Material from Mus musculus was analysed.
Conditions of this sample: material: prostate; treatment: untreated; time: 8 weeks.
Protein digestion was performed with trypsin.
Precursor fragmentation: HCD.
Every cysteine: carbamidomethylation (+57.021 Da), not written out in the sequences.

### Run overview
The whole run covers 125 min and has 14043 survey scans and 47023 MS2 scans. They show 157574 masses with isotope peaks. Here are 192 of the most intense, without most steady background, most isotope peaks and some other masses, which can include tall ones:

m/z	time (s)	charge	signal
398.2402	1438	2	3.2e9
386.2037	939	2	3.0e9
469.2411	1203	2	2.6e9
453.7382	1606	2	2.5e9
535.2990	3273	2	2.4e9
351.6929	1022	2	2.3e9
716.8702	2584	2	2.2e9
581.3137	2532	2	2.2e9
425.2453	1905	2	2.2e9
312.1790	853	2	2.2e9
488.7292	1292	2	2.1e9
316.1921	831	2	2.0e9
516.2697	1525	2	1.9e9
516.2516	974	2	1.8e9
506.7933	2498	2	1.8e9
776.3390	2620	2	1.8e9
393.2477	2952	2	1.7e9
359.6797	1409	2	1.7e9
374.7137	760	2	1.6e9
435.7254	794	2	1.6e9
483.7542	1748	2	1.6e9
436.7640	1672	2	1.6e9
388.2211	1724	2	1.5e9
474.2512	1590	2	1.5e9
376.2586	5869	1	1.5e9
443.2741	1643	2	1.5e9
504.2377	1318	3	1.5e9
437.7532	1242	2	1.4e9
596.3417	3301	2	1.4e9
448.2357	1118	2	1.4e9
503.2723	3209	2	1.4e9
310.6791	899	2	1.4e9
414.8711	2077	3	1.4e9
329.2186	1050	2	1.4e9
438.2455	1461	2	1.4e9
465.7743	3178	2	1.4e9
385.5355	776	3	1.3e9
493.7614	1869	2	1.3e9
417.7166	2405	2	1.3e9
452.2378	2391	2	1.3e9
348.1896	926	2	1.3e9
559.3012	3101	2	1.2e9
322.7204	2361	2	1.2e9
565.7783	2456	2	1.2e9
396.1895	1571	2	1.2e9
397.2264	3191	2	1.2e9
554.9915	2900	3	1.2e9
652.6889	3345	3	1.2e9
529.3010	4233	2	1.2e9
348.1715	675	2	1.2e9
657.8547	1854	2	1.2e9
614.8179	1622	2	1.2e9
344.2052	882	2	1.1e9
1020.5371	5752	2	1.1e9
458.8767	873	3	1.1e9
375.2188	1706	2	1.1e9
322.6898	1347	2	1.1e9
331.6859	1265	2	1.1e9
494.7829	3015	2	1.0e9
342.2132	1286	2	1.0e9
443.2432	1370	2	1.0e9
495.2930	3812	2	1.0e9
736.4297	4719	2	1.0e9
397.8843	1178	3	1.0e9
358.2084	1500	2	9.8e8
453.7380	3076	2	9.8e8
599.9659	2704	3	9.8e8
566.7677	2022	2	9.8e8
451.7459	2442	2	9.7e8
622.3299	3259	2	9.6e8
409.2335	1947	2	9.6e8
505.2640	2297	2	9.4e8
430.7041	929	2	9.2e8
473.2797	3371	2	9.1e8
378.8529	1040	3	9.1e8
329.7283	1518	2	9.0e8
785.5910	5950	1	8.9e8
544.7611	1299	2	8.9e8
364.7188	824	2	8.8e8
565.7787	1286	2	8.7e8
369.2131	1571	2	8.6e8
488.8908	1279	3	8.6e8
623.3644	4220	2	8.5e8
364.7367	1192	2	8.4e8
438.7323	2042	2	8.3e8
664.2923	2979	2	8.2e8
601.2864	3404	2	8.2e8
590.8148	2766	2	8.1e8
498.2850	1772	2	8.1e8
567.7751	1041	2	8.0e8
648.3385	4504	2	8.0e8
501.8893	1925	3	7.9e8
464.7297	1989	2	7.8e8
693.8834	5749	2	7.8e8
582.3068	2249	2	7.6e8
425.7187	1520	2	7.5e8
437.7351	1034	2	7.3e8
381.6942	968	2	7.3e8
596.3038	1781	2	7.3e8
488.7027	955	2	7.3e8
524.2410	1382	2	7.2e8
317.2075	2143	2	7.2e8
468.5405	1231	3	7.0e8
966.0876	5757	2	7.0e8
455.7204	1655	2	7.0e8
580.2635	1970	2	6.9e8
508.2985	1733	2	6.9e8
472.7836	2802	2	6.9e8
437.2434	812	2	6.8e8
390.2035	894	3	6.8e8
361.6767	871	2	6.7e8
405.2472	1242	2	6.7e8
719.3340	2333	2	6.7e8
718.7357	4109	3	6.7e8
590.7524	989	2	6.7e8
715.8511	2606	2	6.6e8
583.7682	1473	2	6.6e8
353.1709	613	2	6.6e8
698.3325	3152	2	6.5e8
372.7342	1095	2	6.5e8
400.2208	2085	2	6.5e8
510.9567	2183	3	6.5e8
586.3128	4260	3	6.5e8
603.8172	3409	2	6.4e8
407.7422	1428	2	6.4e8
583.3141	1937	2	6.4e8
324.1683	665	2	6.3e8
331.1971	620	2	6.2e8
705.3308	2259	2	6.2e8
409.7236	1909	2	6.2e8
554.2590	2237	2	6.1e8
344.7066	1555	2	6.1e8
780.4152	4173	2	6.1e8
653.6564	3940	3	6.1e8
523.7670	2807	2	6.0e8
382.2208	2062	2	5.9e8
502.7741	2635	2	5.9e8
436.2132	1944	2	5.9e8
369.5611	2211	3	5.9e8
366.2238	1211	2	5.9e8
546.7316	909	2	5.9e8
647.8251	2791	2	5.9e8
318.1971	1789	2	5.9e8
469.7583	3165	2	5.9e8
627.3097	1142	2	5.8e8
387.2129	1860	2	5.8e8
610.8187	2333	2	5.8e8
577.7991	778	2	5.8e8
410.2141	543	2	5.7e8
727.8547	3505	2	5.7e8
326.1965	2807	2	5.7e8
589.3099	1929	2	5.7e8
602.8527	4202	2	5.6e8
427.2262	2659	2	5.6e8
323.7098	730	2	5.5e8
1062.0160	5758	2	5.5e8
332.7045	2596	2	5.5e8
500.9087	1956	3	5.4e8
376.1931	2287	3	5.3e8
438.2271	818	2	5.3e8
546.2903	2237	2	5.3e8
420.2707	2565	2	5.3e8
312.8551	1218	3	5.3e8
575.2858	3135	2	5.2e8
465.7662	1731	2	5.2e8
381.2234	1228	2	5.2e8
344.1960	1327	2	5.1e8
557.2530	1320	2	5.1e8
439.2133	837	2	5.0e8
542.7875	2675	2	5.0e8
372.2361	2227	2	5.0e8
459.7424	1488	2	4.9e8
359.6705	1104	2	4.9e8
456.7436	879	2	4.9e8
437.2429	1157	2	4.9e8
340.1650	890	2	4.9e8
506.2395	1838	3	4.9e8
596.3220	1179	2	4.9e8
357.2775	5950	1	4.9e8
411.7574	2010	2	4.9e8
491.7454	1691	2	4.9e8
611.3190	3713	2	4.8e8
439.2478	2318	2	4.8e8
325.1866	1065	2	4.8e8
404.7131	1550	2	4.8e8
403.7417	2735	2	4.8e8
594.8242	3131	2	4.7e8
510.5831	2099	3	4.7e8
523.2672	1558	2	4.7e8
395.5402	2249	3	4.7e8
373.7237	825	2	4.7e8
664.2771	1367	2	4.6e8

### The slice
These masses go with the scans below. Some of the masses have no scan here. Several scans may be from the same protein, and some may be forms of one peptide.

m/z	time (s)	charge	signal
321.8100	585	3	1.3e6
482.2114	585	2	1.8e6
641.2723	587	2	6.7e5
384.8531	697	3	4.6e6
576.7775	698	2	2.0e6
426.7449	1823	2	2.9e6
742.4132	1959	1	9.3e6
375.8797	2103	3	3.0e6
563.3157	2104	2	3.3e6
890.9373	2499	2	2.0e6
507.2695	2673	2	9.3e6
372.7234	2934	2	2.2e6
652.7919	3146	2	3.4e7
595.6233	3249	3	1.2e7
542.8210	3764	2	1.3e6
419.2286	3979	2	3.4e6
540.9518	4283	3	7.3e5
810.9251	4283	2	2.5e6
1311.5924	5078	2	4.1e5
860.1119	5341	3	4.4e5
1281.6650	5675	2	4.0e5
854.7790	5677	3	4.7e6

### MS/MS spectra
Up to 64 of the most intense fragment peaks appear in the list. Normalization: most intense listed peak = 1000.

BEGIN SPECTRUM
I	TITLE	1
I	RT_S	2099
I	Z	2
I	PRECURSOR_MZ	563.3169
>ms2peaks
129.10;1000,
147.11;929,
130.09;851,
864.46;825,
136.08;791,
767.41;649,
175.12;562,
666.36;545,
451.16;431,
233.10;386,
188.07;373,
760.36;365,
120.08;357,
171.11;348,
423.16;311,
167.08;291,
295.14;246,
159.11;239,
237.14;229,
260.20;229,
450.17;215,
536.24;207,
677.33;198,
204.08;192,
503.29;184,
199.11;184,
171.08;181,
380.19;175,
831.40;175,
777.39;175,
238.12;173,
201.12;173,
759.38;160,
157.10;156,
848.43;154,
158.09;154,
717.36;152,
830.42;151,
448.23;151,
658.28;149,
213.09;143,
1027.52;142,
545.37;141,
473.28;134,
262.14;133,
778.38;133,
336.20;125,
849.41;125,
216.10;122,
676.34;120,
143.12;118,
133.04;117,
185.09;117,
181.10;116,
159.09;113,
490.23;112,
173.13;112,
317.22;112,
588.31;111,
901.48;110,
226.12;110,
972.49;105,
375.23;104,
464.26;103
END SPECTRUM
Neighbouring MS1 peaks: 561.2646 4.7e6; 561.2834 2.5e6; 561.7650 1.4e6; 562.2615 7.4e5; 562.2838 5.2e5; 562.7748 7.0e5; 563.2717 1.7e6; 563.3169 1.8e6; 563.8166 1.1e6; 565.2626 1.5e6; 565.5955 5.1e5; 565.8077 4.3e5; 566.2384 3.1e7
Annotated peaks: 129.10 is y1-H2O, 130.09 is y1-NH3, 147.11 is y1, 216.10 is b2, 260.20 is y2, 450.17 is b4-H2O, 451.16 is b4-NH3, 545.37 is y5, 676.34 is b6-H2O, 677.33 is b6-NH3, 777.39 is b7-H2O, 778.38 is b7-NH3, 848.43 is b8-H2O, 849.41 is b8-NH3
Plausible peptides:
  QSDHILTALK | 90%
From: Ras GTPase-activating-like protein IQGAP2 (Iqgap2, Q3UQ44)

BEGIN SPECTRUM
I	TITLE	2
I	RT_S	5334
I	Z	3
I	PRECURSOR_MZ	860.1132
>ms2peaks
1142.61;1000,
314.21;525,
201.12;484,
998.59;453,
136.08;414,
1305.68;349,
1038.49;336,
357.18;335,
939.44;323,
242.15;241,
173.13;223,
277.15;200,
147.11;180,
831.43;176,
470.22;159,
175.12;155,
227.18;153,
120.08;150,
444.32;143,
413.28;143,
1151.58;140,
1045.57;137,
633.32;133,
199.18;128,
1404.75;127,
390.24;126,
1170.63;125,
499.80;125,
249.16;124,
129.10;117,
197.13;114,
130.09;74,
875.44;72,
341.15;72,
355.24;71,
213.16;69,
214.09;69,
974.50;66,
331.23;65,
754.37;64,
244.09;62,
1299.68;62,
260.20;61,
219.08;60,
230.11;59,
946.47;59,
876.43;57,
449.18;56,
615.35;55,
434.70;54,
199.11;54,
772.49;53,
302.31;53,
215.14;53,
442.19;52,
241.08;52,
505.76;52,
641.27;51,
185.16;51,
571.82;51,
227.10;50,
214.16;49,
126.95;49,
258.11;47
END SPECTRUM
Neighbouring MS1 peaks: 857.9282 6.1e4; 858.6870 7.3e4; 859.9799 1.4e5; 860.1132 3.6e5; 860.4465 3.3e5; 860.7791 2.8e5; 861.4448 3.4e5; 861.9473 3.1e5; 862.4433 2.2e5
Annotated peaks: 129.10 is y1-H2O, 130.09 is y1-NH3, 147.11 is y1, 219.08 is b2, 242.15 is AAV internal, 260.20 is y2, 314.21 is y3-NH3, 331.23 is y3, 341.15 is PEN internal, 357.18 is AAVD internal, 434.70 is b8++, 442.19 is PENT internal, 444.32 is y4, 470.22 is b9++, 499.80 is y9++, 641.27 is b6, 772.49 is y7, 875.44 is b9-CH4SO, 939.44 is b9, 998.59 is y9, 1038.49 is b10, 1151.58 is b11, 1170.63 is y11, 1299.68 is y12
Plausible peptides:
  M[Oxidation]AAVDHINAVLQEGDPENTLLALK | 99%
From: Ras GTPase-activating-like protein IQGAP2 (Iqgap2, Q3UQ44)

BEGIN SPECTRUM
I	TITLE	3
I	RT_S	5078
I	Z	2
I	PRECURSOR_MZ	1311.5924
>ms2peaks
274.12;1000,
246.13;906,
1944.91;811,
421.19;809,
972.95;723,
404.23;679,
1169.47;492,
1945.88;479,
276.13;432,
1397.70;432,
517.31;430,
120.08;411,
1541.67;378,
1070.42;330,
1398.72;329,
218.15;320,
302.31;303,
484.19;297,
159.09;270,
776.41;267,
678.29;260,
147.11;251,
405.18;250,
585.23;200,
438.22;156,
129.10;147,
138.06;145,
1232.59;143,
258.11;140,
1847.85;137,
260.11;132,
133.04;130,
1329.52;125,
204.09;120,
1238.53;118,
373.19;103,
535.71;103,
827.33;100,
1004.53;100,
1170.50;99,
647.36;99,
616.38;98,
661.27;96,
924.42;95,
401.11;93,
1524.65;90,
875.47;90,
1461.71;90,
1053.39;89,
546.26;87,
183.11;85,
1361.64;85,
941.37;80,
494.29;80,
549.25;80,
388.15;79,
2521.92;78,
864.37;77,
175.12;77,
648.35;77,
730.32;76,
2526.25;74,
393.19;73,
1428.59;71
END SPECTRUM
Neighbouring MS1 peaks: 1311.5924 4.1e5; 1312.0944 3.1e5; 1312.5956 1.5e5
Annotated peaks: 120.08 is imm(F), 129.10 is y1-H2O, 133.04 is a1, 147.11 is y1, 159.09 is imm(W), 218.15 is y2, 246.13 is a2, 258.11 is QE internal, 260.11 is VC internal, 274.12 is b2, 276.13 is FQ internal, 373.19 is CVL internal, 393.19 is a3, 404.23 is y3, 405.18 is FQE internal, 421.19 is b3, 484.19 is EPPC internal, 517.31 is y4, 549.25 is b4, 585.23 is PPCET internal, 616.38 is y5, 661.27 is b5-NH3, 678.29 is b5, 776.41 is y6, 875.47 is y7, 924.42 is y15++, 972.95 is y16++, 1004.53 is y8, 1232.59 is y10, 1461.71 is y12, 1847.85 is y15, 1944.91 is y16
Plausible peptides:
  CLFQEPPCETQNNEVCVLWAK | 99%
From: Prostate and testis expressed 9 (Pate9, Q3UW02)

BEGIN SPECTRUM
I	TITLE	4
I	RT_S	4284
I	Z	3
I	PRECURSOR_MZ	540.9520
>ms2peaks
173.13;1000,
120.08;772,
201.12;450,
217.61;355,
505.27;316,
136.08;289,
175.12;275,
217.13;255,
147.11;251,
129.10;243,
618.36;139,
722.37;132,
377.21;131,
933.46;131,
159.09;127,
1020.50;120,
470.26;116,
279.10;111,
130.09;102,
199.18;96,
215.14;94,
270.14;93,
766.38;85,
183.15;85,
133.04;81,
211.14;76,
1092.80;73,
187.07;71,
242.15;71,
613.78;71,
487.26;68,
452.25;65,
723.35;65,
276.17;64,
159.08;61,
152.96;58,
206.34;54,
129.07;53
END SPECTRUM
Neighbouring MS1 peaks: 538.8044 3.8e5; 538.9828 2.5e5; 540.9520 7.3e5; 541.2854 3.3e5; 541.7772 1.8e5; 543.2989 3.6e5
Annotated peaks: 159.08 is GE-CO internal, 173.13 is a2, 175.12 is y1, 187.07 is GE internal, 201.12 is b2, 242.15 is LQ internal, 276.17 is y2, 377.21 is y3, 470.26 is b5-H2O, 487.26 is y4-H2O, 505.27 is y4, 618.36 is y5, 933.46 is y8, 1020.50 is y9
Plausible peptides:
  SILSSLSGEELQTTR | 99%
From: Protein FAM114A2 (Fam114a2, Q8VE88)

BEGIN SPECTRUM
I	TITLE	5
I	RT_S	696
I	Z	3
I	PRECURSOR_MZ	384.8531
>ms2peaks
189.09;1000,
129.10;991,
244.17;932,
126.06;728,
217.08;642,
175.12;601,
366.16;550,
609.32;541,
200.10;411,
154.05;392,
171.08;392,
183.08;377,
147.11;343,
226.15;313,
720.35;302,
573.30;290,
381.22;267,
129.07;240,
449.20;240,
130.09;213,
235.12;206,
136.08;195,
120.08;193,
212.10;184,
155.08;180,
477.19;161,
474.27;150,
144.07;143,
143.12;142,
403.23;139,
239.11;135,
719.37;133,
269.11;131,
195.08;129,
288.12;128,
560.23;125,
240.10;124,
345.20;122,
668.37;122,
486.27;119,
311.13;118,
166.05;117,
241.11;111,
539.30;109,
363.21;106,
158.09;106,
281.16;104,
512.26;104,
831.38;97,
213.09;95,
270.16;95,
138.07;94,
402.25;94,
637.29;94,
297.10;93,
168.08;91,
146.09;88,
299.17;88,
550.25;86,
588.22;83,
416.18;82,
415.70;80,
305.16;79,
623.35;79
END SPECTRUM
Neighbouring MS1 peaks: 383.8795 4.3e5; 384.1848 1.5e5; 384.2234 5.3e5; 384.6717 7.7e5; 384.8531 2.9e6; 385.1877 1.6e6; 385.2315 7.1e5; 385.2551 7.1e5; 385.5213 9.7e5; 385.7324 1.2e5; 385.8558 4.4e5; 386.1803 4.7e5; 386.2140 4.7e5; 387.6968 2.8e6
Annotated peaks: 129.10 is y1-H2O, 130.09 is y1-NH3, 147.11 is y1, 189.09 is a2, 217.08 is b2, 226.15 is y2-H2O, 244.17 is y2, 288.12 is b3, 305.16 is y5++, 363.21 is y3-H2O, 366.16 is PMH internal, 381.22 is y3, 512.26 is y4, 609.32 is y5, 720.35 is y6-NH3
Plausible peptides:
  SEAQQPMHPK | 99%
From: LIM domain and actin-binding protein 1 (Lima1, Q9ERG0)

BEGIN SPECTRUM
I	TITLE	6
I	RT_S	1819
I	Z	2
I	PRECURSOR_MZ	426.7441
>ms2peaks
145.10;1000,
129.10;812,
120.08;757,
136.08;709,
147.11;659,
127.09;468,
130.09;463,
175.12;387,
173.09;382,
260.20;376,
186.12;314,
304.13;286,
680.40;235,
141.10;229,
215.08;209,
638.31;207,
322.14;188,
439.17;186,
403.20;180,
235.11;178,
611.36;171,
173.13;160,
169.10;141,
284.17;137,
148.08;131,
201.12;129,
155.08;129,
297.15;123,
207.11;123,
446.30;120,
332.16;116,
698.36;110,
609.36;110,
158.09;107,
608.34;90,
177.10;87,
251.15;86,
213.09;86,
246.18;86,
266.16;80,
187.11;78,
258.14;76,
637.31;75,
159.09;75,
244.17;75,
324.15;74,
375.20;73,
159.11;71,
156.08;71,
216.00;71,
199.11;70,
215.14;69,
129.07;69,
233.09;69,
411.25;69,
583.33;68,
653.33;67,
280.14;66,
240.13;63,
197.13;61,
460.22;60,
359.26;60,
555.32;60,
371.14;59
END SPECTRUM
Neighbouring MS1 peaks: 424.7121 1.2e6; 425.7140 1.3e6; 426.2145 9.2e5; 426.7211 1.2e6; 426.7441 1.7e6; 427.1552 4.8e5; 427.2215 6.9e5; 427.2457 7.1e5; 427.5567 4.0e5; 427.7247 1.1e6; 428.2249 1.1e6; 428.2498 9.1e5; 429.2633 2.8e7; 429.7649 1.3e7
Annotated peaks: 129.10 is y1-H2O, 130.09 is y1-NH3, 136.08 is imm(Y), 145.10 is a2, 147.11 is y1, 155.08 is b2-H2O, 173.09 is b2, 215.14 is y4-NH3++, 260.20 is y2, 304.13 is AYS-H2O internal, 322.14 is AYS internal, 359.26 is y3, 446.30 is y4, 609.36 is y5, 680.40 is y6
Plausible peptides:
  TAAYSVLK | 99%
From: V-type proton ATPase subunit C 2 (Atp6v1c2, Q99L60)

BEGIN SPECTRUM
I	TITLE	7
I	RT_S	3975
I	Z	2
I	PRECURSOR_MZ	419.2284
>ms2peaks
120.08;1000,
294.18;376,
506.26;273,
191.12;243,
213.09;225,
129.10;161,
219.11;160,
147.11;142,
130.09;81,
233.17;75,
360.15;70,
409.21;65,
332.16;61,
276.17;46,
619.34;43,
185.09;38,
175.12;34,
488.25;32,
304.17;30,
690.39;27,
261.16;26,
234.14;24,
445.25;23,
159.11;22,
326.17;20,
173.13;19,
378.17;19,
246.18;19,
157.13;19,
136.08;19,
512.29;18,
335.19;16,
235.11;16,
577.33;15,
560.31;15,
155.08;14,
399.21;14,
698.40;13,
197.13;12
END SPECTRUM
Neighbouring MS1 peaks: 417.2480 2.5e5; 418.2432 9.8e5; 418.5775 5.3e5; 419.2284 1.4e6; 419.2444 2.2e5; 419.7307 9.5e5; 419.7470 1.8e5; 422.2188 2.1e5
Annotated peaks: 120.08 is imm(F), 129.10 is y1-H2O, 130.09 is y1-NH3, 147.11 is y1, 185.09 is PD-CO internal, 191.12 is a2, 213.09 is PD internal, 219.11 is b2, 276.17 is y2-H2O, 294.18 is y2, 326.17 is IPD internal, 360.15 is PDF internal, 409.21 is y3, 488.25 is y4-H2O, 506.26 is y4, 619.34 is y5, 690.39 is y6
Plausible peptides:
  FAIPDFK | 99%
From: V-type proton ATPase subunit C 2 (Atp6v1c2, Q99L60)

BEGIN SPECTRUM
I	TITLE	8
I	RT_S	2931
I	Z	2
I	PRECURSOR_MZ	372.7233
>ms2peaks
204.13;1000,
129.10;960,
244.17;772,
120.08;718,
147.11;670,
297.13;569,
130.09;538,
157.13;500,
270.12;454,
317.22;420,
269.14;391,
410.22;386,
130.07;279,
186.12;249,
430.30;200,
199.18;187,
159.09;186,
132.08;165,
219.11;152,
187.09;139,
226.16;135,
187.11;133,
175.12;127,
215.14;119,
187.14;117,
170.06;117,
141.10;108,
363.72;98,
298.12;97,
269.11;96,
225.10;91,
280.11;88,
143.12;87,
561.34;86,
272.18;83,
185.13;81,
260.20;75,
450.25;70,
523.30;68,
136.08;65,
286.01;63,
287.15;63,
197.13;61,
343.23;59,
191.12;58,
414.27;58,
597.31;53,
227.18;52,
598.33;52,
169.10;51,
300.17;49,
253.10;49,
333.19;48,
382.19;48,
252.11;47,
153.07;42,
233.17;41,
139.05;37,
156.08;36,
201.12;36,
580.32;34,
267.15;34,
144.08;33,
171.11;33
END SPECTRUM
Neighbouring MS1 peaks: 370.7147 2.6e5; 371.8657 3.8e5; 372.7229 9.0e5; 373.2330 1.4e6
Annotated peaks: 129.10 is y1-H2O, 130.09 is y1-NH3, 147.11 is y1, 186.12 is y2-H2O, 187.11 is y2-NH3, 204.13 is y2, 363.72 is precursor-H2O++, 523.30 is b7-H2O, 580.32 is b8-H2O, 598.33 is b8
Plausible peptides:
  KAAAAAGGK | 35%
  SIEPGLK via the M+1 peak | 15%
Different peptides fit this precursor.
From: Activator of basal transcription 1 (Abt1, Q9QYL7), if the peptide is right

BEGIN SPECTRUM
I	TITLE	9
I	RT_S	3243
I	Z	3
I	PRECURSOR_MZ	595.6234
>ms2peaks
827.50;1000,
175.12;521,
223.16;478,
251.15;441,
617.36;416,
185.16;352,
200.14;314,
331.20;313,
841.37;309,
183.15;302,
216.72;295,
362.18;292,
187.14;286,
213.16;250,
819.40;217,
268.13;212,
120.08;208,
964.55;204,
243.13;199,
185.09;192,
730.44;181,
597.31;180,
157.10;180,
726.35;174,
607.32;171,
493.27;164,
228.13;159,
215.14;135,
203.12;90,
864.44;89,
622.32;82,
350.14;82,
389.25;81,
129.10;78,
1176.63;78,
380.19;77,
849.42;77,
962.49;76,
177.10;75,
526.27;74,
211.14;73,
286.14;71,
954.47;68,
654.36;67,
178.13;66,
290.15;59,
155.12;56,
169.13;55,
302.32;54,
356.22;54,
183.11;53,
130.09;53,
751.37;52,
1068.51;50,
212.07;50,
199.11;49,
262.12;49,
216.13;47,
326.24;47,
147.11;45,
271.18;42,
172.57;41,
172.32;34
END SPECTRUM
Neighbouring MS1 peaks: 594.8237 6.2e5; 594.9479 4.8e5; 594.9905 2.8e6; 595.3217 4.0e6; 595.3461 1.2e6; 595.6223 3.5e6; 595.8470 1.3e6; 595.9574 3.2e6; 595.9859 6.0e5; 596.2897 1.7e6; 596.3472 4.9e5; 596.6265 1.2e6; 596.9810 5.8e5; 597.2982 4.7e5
Annotated peaks: 120.08 is imm(F), 157.10 is a2, 175.12 is y1, 185.09 is b2, 268.13 is b3-H2O, 286.14 is b3, 290.15 is y2, 526.27 is y4, 597.31 is y5, 726.35 is y6, 841.37 is y7, 849.42 is y15++, 954.47 is y8, 1068.51 is y9
Plausible peptides:
  SPTIGFNNLDEAHVDR | 99%
From: Ras GTPase-activating-like protein IQGAP2 (Iqgap2, Q3UQ44)
Looks chimeric with: HLEINPDHPIVETLR, charge 3, m/z 594.99; its peaks: 251.15 is b2, 380.19 is b3, 389.25 is y3, 493.27 is b4, 607.32 is b5, 617.36 is y5, 730.44 is y6, 819.40 is b7, 827.50 is y7, 964.55 is y8, 1176.63 is y10

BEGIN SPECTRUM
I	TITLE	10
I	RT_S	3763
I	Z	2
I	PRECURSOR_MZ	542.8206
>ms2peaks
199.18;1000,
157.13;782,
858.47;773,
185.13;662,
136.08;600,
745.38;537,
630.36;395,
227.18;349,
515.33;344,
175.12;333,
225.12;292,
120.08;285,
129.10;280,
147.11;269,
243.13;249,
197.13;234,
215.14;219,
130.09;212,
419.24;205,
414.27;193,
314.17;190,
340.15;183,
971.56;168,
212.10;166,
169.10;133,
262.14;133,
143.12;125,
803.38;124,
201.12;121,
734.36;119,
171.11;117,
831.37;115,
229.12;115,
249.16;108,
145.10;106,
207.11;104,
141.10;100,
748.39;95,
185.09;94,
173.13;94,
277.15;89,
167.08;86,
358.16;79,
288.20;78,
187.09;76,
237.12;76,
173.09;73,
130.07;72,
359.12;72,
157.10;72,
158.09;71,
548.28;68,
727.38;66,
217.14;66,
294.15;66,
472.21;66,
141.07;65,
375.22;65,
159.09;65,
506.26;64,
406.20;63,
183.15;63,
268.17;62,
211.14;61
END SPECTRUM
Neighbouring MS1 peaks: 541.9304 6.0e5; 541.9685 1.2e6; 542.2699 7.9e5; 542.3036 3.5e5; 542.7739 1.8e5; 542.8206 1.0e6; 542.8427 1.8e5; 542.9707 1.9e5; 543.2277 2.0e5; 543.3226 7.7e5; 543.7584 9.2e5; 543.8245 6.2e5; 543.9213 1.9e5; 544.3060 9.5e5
Annotated peaks: 158.09 is y1-NH3, 175.12 is y1, 199.18 is a2, 227.18 is b2, 288.20 is y2, 359.12 is DDQ internal, 472.21 is IDDQ internal, 515.33 is y4, 630.36 is y5, 727.38 is y6-H2O, 745.38 is y6, 858.47 is y7, 971.56 is y8
Plausible peptides:
  LLIDDQVLR | 99%
From: Laminin subunit alpha-3 (Lama3, Q61789)

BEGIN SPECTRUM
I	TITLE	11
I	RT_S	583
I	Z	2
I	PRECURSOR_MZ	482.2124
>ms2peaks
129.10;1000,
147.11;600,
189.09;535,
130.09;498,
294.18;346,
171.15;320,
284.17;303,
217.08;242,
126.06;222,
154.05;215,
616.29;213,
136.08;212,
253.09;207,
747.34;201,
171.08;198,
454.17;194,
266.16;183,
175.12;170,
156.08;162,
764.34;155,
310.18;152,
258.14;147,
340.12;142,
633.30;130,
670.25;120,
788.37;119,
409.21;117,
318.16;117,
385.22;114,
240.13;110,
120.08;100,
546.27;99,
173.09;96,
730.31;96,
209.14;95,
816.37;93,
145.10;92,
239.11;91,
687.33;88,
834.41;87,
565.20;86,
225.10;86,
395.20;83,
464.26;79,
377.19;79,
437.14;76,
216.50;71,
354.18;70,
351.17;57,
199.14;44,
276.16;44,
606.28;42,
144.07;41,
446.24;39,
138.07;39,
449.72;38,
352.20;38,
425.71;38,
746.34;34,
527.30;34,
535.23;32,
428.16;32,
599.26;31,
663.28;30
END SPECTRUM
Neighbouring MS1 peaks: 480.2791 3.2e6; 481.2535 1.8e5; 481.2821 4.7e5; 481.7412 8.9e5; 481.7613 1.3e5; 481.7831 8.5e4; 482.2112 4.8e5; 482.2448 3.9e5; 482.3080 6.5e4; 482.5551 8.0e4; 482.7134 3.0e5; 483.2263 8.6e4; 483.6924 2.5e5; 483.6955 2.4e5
Annotated peaks: 120.08 is imm(F), 129.10 is y1-H2O, 130.09 is y1-NH3, 147.11 is y1, 189.09 is a2, 217.08 is b2, 294.18 is y2, 340.12 is SHD internal, 409.21 is y3, 454.17 is NSHD internal, 546.27 is y4, 633.30 is y5, 670.25 is b6, 730.31 is y6-NH3, 747.34 is y6
Plausible peptides:
  SENSHDFK | 99%
From: LIM domain and actin-binding protein 1 (Lima1, Q9ERG0)

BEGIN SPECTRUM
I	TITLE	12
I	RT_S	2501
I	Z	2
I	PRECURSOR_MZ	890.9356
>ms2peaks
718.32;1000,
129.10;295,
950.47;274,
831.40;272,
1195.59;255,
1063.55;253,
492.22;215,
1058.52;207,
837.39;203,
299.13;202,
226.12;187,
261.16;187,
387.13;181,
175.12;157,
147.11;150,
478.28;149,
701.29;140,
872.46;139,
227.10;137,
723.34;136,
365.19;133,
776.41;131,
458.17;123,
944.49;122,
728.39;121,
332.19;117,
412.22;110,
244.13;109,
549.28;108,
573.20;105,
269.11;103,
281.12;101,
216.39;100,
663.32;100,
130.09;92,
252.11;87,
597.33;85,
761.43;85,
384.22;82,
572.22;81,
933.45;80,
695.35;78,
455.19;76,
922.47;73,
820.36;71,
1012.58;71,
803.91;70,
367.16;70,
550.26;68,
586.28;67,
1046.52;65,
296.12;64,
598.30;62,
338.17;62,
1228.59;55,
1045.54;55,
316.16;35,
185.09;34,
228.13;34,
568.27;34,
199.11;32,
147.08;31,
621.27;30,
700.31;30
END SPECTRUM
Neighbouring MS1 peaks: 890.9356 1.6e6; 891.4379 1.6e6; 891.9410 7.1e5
Annotated peaks: 129.10 is y1-H2O, 130.09 is y1-NH3, 147.08 is a2, 147.11 is y1, 185.09 is SP internal, 199.11 is PE-CO internal, 227.10 is PE internal, 228.13 is NI internal, 244.13 is a3, 252.11 is HN internal, 261.16 is y2, 281.12 is PSN-H2O internal, 299.13 is PSN internal, 332.19 is y3, 365.19 is NIH internal, 387.13 is PEC internal, 455.19 is b5-H2O, 458.17 is PECA internal, 478.28 is IHNI internal, 492.22 is y4, 549.28 is PSNIH internal, 568.27 is b6-H2O, 572.22 is PECAN internal, 586.28 is b6, 598.30 is y10++, 621.27 is y5, 663.32 is PSNIHN internal, 695.35 is a7, 700.31 is y6-H2O, 701.29 is y6-NH3, 718.32 is y6, 723.34 is b7, 803.91 is y14++, 820.36 is b8-NH3, 831.40 is y7, 837.39 is b8, 922.47 is a9, 933.45 is b9-NH3, 944.49 is y8, 950.47 is b9, 1045.54 is b10-H2O, 1046.52 is b10-NH3, 1058.52 is y9, 1063.55 is b10, 1195.59 is y10
Plausible peptides:
  SSPSNIHNILPECANK | 99%
From: Ras GTPase-activating-like protein IQGAP2 (Iqgap2, Q3UQ44)

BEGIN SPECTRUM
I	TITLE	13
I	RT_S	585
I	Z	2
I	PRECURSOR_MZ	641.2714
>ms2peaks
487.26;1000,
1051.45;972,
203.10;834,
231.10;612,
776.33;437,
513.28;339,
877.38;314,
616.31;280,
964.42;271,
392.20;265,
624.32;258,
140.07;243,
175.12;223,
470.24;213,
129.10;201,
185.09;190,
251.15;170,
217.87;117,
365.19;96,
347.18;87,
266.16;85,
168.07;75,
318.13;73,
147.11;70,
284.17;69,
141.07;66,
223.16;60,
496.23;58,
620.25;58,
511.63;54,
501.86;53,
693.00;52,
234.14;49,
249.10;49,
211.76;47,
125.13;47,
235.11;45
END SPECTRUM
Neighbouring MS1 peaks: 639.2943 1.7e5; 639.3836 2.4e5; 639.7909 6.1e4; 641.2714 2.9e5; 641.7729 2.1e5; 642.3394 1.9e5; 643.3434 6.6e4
Annotated peaks: 175.12 is y1, 203.10 is a2, 231.10 is b2, 318.13 is b3, 470.24 is y4-NH3, 487.26 is y4, 616.31 is y5, 776.33 is y6, 877.38 is y7, 964.42 is y8, 1051.45 is y9
Plausible peptides:
  TESSTCEPQSR | 99%
From: Protein FAM114A2 (Fam114a2, Q8VE88)

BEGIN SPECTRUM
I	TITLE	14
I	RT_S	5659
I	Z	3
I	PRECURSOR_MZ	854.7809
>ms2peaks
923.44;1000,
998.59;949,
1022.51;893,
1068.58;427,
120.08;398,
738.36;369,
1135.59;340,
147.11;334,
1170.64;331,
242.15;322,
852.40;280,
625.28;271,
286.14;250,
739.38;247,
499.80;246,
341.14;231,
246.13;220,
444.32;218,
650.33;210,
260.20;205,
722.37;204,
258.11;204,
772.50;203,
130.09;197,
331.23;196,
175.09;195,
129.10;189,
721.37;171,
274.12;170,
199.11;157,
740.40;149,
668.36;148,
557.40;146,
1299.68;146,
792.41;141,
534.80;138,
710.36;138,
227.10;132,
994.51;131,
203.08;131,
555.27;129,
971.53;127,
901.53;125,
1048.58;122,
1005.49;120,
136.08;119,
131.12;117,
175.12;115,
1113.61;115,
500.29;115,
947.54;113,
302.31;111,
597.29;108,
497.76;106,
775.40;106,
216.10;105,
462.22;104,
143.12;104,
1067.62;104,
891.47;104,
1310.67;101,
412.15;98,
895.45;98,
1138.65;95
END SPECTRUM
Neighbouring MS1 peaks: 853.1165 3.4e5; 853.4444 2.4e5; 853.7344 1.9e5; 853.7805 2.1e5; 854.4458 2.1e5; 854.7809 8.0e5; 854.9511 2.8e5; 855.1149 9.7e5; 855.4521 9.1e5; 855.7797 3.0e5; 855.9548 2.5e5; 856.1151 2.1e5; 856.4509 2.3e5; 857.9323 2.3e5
Compared with scan 2, the neutral mass is about 16.00 Da lighter. Recurring here: scan 2's y2, y3, y4, y7, y9, y9++, y11 and y12. Moved by the same mass, divided by the ion's charge: scan 2's b2 to 203.08, b6 to 625.28, b9 to 923.44, b9++ to 462.22, b10 to 1022.51.
Annotated peaks: 129.10 is y1-H2O, 130.09 is y1-NH3, 147.11 is y1, 175.09 is a2, 199.11 is PE-CO internal, 203.08 is b2, 216.10 is NT internal, 227.10 is PE internal, 242.15 is LQ internal, 246.13 is a3, 258.11 is QE internal, 260.20 is y2, 274.12 is b3, 286.14 is AVD internal, 331.23 is y3, 341.14 is PEN internal, 444.32 is y4, 462.22 is b9++, 499.80 is y9++, 555.27 is PENTL internal, 557.40 is y5, 625.28 is b6, 668.36 is PENTLL internal, 710.36 is a7, 738.36 is b7, 772.50 is y7, 852.40 is b8, 895.45 is a9, 901.53 is y8, 923.44 is b9, 994.51 is a10, 998.59 is y9, 1005.49 is b10-NH3, 1022.51 is b10, 1113.61 is y10, 1135.59 is b11, 1170.64 is y11, 1299.68 is y12
Plausible peptides:
  MAAVDHINAVLQEGDPENTLLALK | 99%
From: Ras GTPase-activating-like protein IQGAP2 (Iqgap2, Q3UQ44)

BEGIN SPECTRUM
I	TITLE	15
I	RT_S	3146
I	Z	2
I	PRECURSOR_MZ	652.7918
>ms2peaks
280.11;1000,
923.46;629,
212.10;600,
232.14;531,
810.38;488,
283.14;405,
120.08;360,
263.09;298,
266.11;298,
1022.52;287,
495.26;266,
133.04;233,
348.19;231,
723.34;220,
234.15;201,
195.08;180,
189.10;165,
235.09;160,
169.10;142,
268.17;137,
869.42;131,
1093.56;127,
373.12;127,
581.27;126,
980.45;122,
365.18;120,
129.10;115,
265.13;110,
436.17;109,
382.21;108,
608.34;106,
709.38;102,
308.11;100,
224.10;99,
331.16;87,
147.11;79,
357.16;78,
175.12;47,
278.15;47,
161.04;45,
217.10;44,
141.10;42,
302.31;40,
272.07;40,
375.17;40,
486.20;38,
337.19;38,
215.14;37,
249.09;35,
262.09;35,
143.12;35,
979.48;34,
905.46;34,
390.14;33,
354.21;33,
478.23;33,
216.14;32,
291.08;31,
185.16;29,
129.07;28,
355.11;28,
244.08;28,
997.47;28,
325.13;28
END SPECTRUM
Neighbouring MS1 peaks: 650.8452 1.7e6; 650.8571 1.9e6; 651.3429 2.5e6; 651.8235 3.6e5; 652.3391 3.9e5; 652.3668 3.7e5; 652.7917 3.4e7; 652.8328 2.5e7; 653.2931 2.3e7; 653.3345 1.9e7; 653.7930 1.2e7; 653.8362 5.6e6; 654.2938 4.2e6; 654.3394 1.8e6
Annotated peaks: 120.08 is imm(F), 129.10 is y1-H2O, 133.04 is a1, 147.11 is y1, 216.14 is y2-H2O, 234.15 is y2, 280.11 is a2, 308.11 is b2, 331.16 is y3-NH3, 348.19 is y3, 357.16 is CTL-H2O internal, 375.17 is CTL internal, 436.17 is b3, 478.23 is y4-NH3, 495.26 is y4, 608.34 is y5, 709.38 is y6, 869.42 is y7, 979.48 is y8-H2O, 980.45 is y8-NH3, 997.47 is y8
Plausible peptides:
  CFQCTLFNSK | 99%
From: Prostate and testis expressed 9 (Pate9, Q3UW02)
Looks chimeric with: NPAVLSAASFDGR, charge 2, m/z 652.83; its peaks: 175.12 is y1, 212.10 is b2, 232.14 is y2, 283.14 is b3, 382.21 is b4, 581.27 is y5, 723.34 is y7, 810.38 is y8, 923.46 is y9, 1022.52 is y10, 1093.56 is y11

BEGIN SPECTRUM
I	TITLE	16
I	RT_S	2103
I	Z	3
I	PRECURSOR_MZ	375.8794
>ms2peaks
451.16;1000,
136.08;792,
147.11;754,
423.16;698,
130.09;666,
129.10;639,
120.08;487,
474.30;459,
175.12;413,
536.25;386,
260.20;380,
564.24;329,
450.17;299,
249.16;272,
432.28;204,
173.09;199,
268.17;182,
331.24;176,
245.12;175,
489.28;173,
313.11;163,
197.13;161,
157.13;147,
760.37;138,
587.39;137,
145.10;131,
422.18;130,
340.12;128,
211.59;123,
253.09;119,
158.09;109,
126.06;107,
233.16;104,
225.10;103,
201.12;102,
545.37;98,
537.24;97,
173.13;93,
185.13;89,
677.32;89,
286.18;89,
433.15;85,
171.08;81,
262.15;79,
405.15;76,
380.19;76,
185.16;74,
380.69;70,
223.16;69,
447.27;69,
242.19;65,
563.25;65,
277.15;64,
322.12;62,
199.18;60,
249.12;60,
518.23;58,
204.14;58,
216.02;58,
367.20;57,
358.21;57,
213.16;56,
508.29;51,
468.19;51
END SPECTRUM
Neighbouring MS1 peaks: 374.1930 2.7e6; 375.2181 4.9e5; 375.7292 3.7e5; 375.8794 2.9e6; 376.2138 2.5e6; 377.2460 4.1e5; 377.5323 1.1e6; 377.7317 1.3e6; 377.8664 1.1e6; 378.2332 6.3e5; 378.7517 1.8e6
The same neutral mass as scan 1, at another charge and at about the same time. Recurring here: scan 1's y1, y2 and y5.
Annotated peaks: 129.10 is y1-H2O, 130.09 is y1-NH3, 147.11 is y1, 242.19 is y2-H2O, 260.20 is y2, 268.17 is LTA-H2O internal, 286.18 is LTA internal, 313.11 is b3-H2O, 322.12 is SDH-H2O internal, 331.24 is y3, 340.12 is SDH internal, 432.28 is y4, 450.17 is b4-H2O, 451.16 is b4-NH3, 468.19 is b4, 545.37 is y5, 563.25 is b5-H2O, 564.24 is b5-NH3, 677.32 is b6-NH3
Plausible peptides:
  QSDHILTALK | 99%
From: Ras GTPase-activating-like protein IQGAP2 (Iqgap2, Q3UQ44)

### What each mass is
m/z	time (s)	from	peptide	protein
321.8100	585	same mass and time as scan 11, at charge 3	SENSHDFK	Lima1
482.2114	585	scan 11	SENSHDFK	Lima1
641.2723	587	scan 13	TESSTCEPQSR	Fam114a2
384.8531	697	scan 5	SEAQQPMHPK	Lima1
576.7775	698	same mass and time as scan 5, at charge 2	SEAQQPMHPK	Lima1
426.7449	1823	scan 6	TAAYSVLK	Atp6v1c2
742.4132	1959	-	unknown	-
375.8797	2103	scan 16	QSDHILTALK	Iqgap2
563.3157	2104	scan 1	QSDHILTALK	Iqgap2
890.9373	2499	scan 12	SSPSNIHNILPECANK	Iqgap2
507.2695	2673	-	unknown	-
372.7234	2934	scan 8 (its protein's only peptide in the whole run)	KAAAAAGGK (only a guess)	Abt1, if the peptide is right (rests on one peptide)
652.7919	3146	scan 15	CFQCTLFNSK	Pate9
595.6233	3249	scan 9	SPTIGFNNLDEAHVDR	Iqgap2
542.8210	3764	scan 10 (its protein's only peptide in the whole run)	LLIDDQVLR	Lama3 (rests on one peptide)
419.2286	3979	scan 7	FAIPDFK	Atp6v1c2
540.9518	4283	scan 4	SILSSLSGEELQTTR	Fam114a2
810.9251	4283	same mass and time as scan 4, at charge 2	SILSSLSGEELQTTR	Fam114a2
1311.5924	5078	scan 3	CLFQEPPCETQNNEVCVLWAK	Pate9
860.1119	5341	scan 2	M[Oxidation]AAVDHINAVLQEGDPENTLLALK	Iqgap2
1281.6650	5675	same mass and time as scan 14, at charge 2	MAAVDHINAVLQEGDPENTLLALK	Iqgap2
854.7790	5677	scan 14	MAAVDHINAVLQEGDPENTLLALK	Iqgap2

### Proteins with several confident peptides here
- Scans 1, 2, 9, 12, 14 and 16: 4 peptides of Ras GTPase-activating-like protein IQGAP2 (Iqgap2, Q3UQ44). These scans cover residues 304-327, 396-411 and 553-578 of its 1575 residues.
- Scans 3 and 15: 2 peptides of Prostate and testis expressed 9 (Pate9, Q3UW02). These scans cover residues 26-35 and 38-58 of its 101 residues.
- Scans 4 and 13: 2 peptides of Protein FAM114A2 (Fam114a2, Q8VE88). These scans cover residues 262-276 and 485-495 of its 497 residues.
- Scans 5 and 11: 2 peptides of LIM domain and actin-binding protein 1 (Lima1, Q9ERG0). These scans cover residues 145-152 and 348-357 of its 753 residues.
- Scans 6 and 7: 2 peptides of V-type proton ATPase subunit C 2 (Atp6v1c2, Q99L60). These scans cover residues 37-43 and 139-146 of its 427 residues.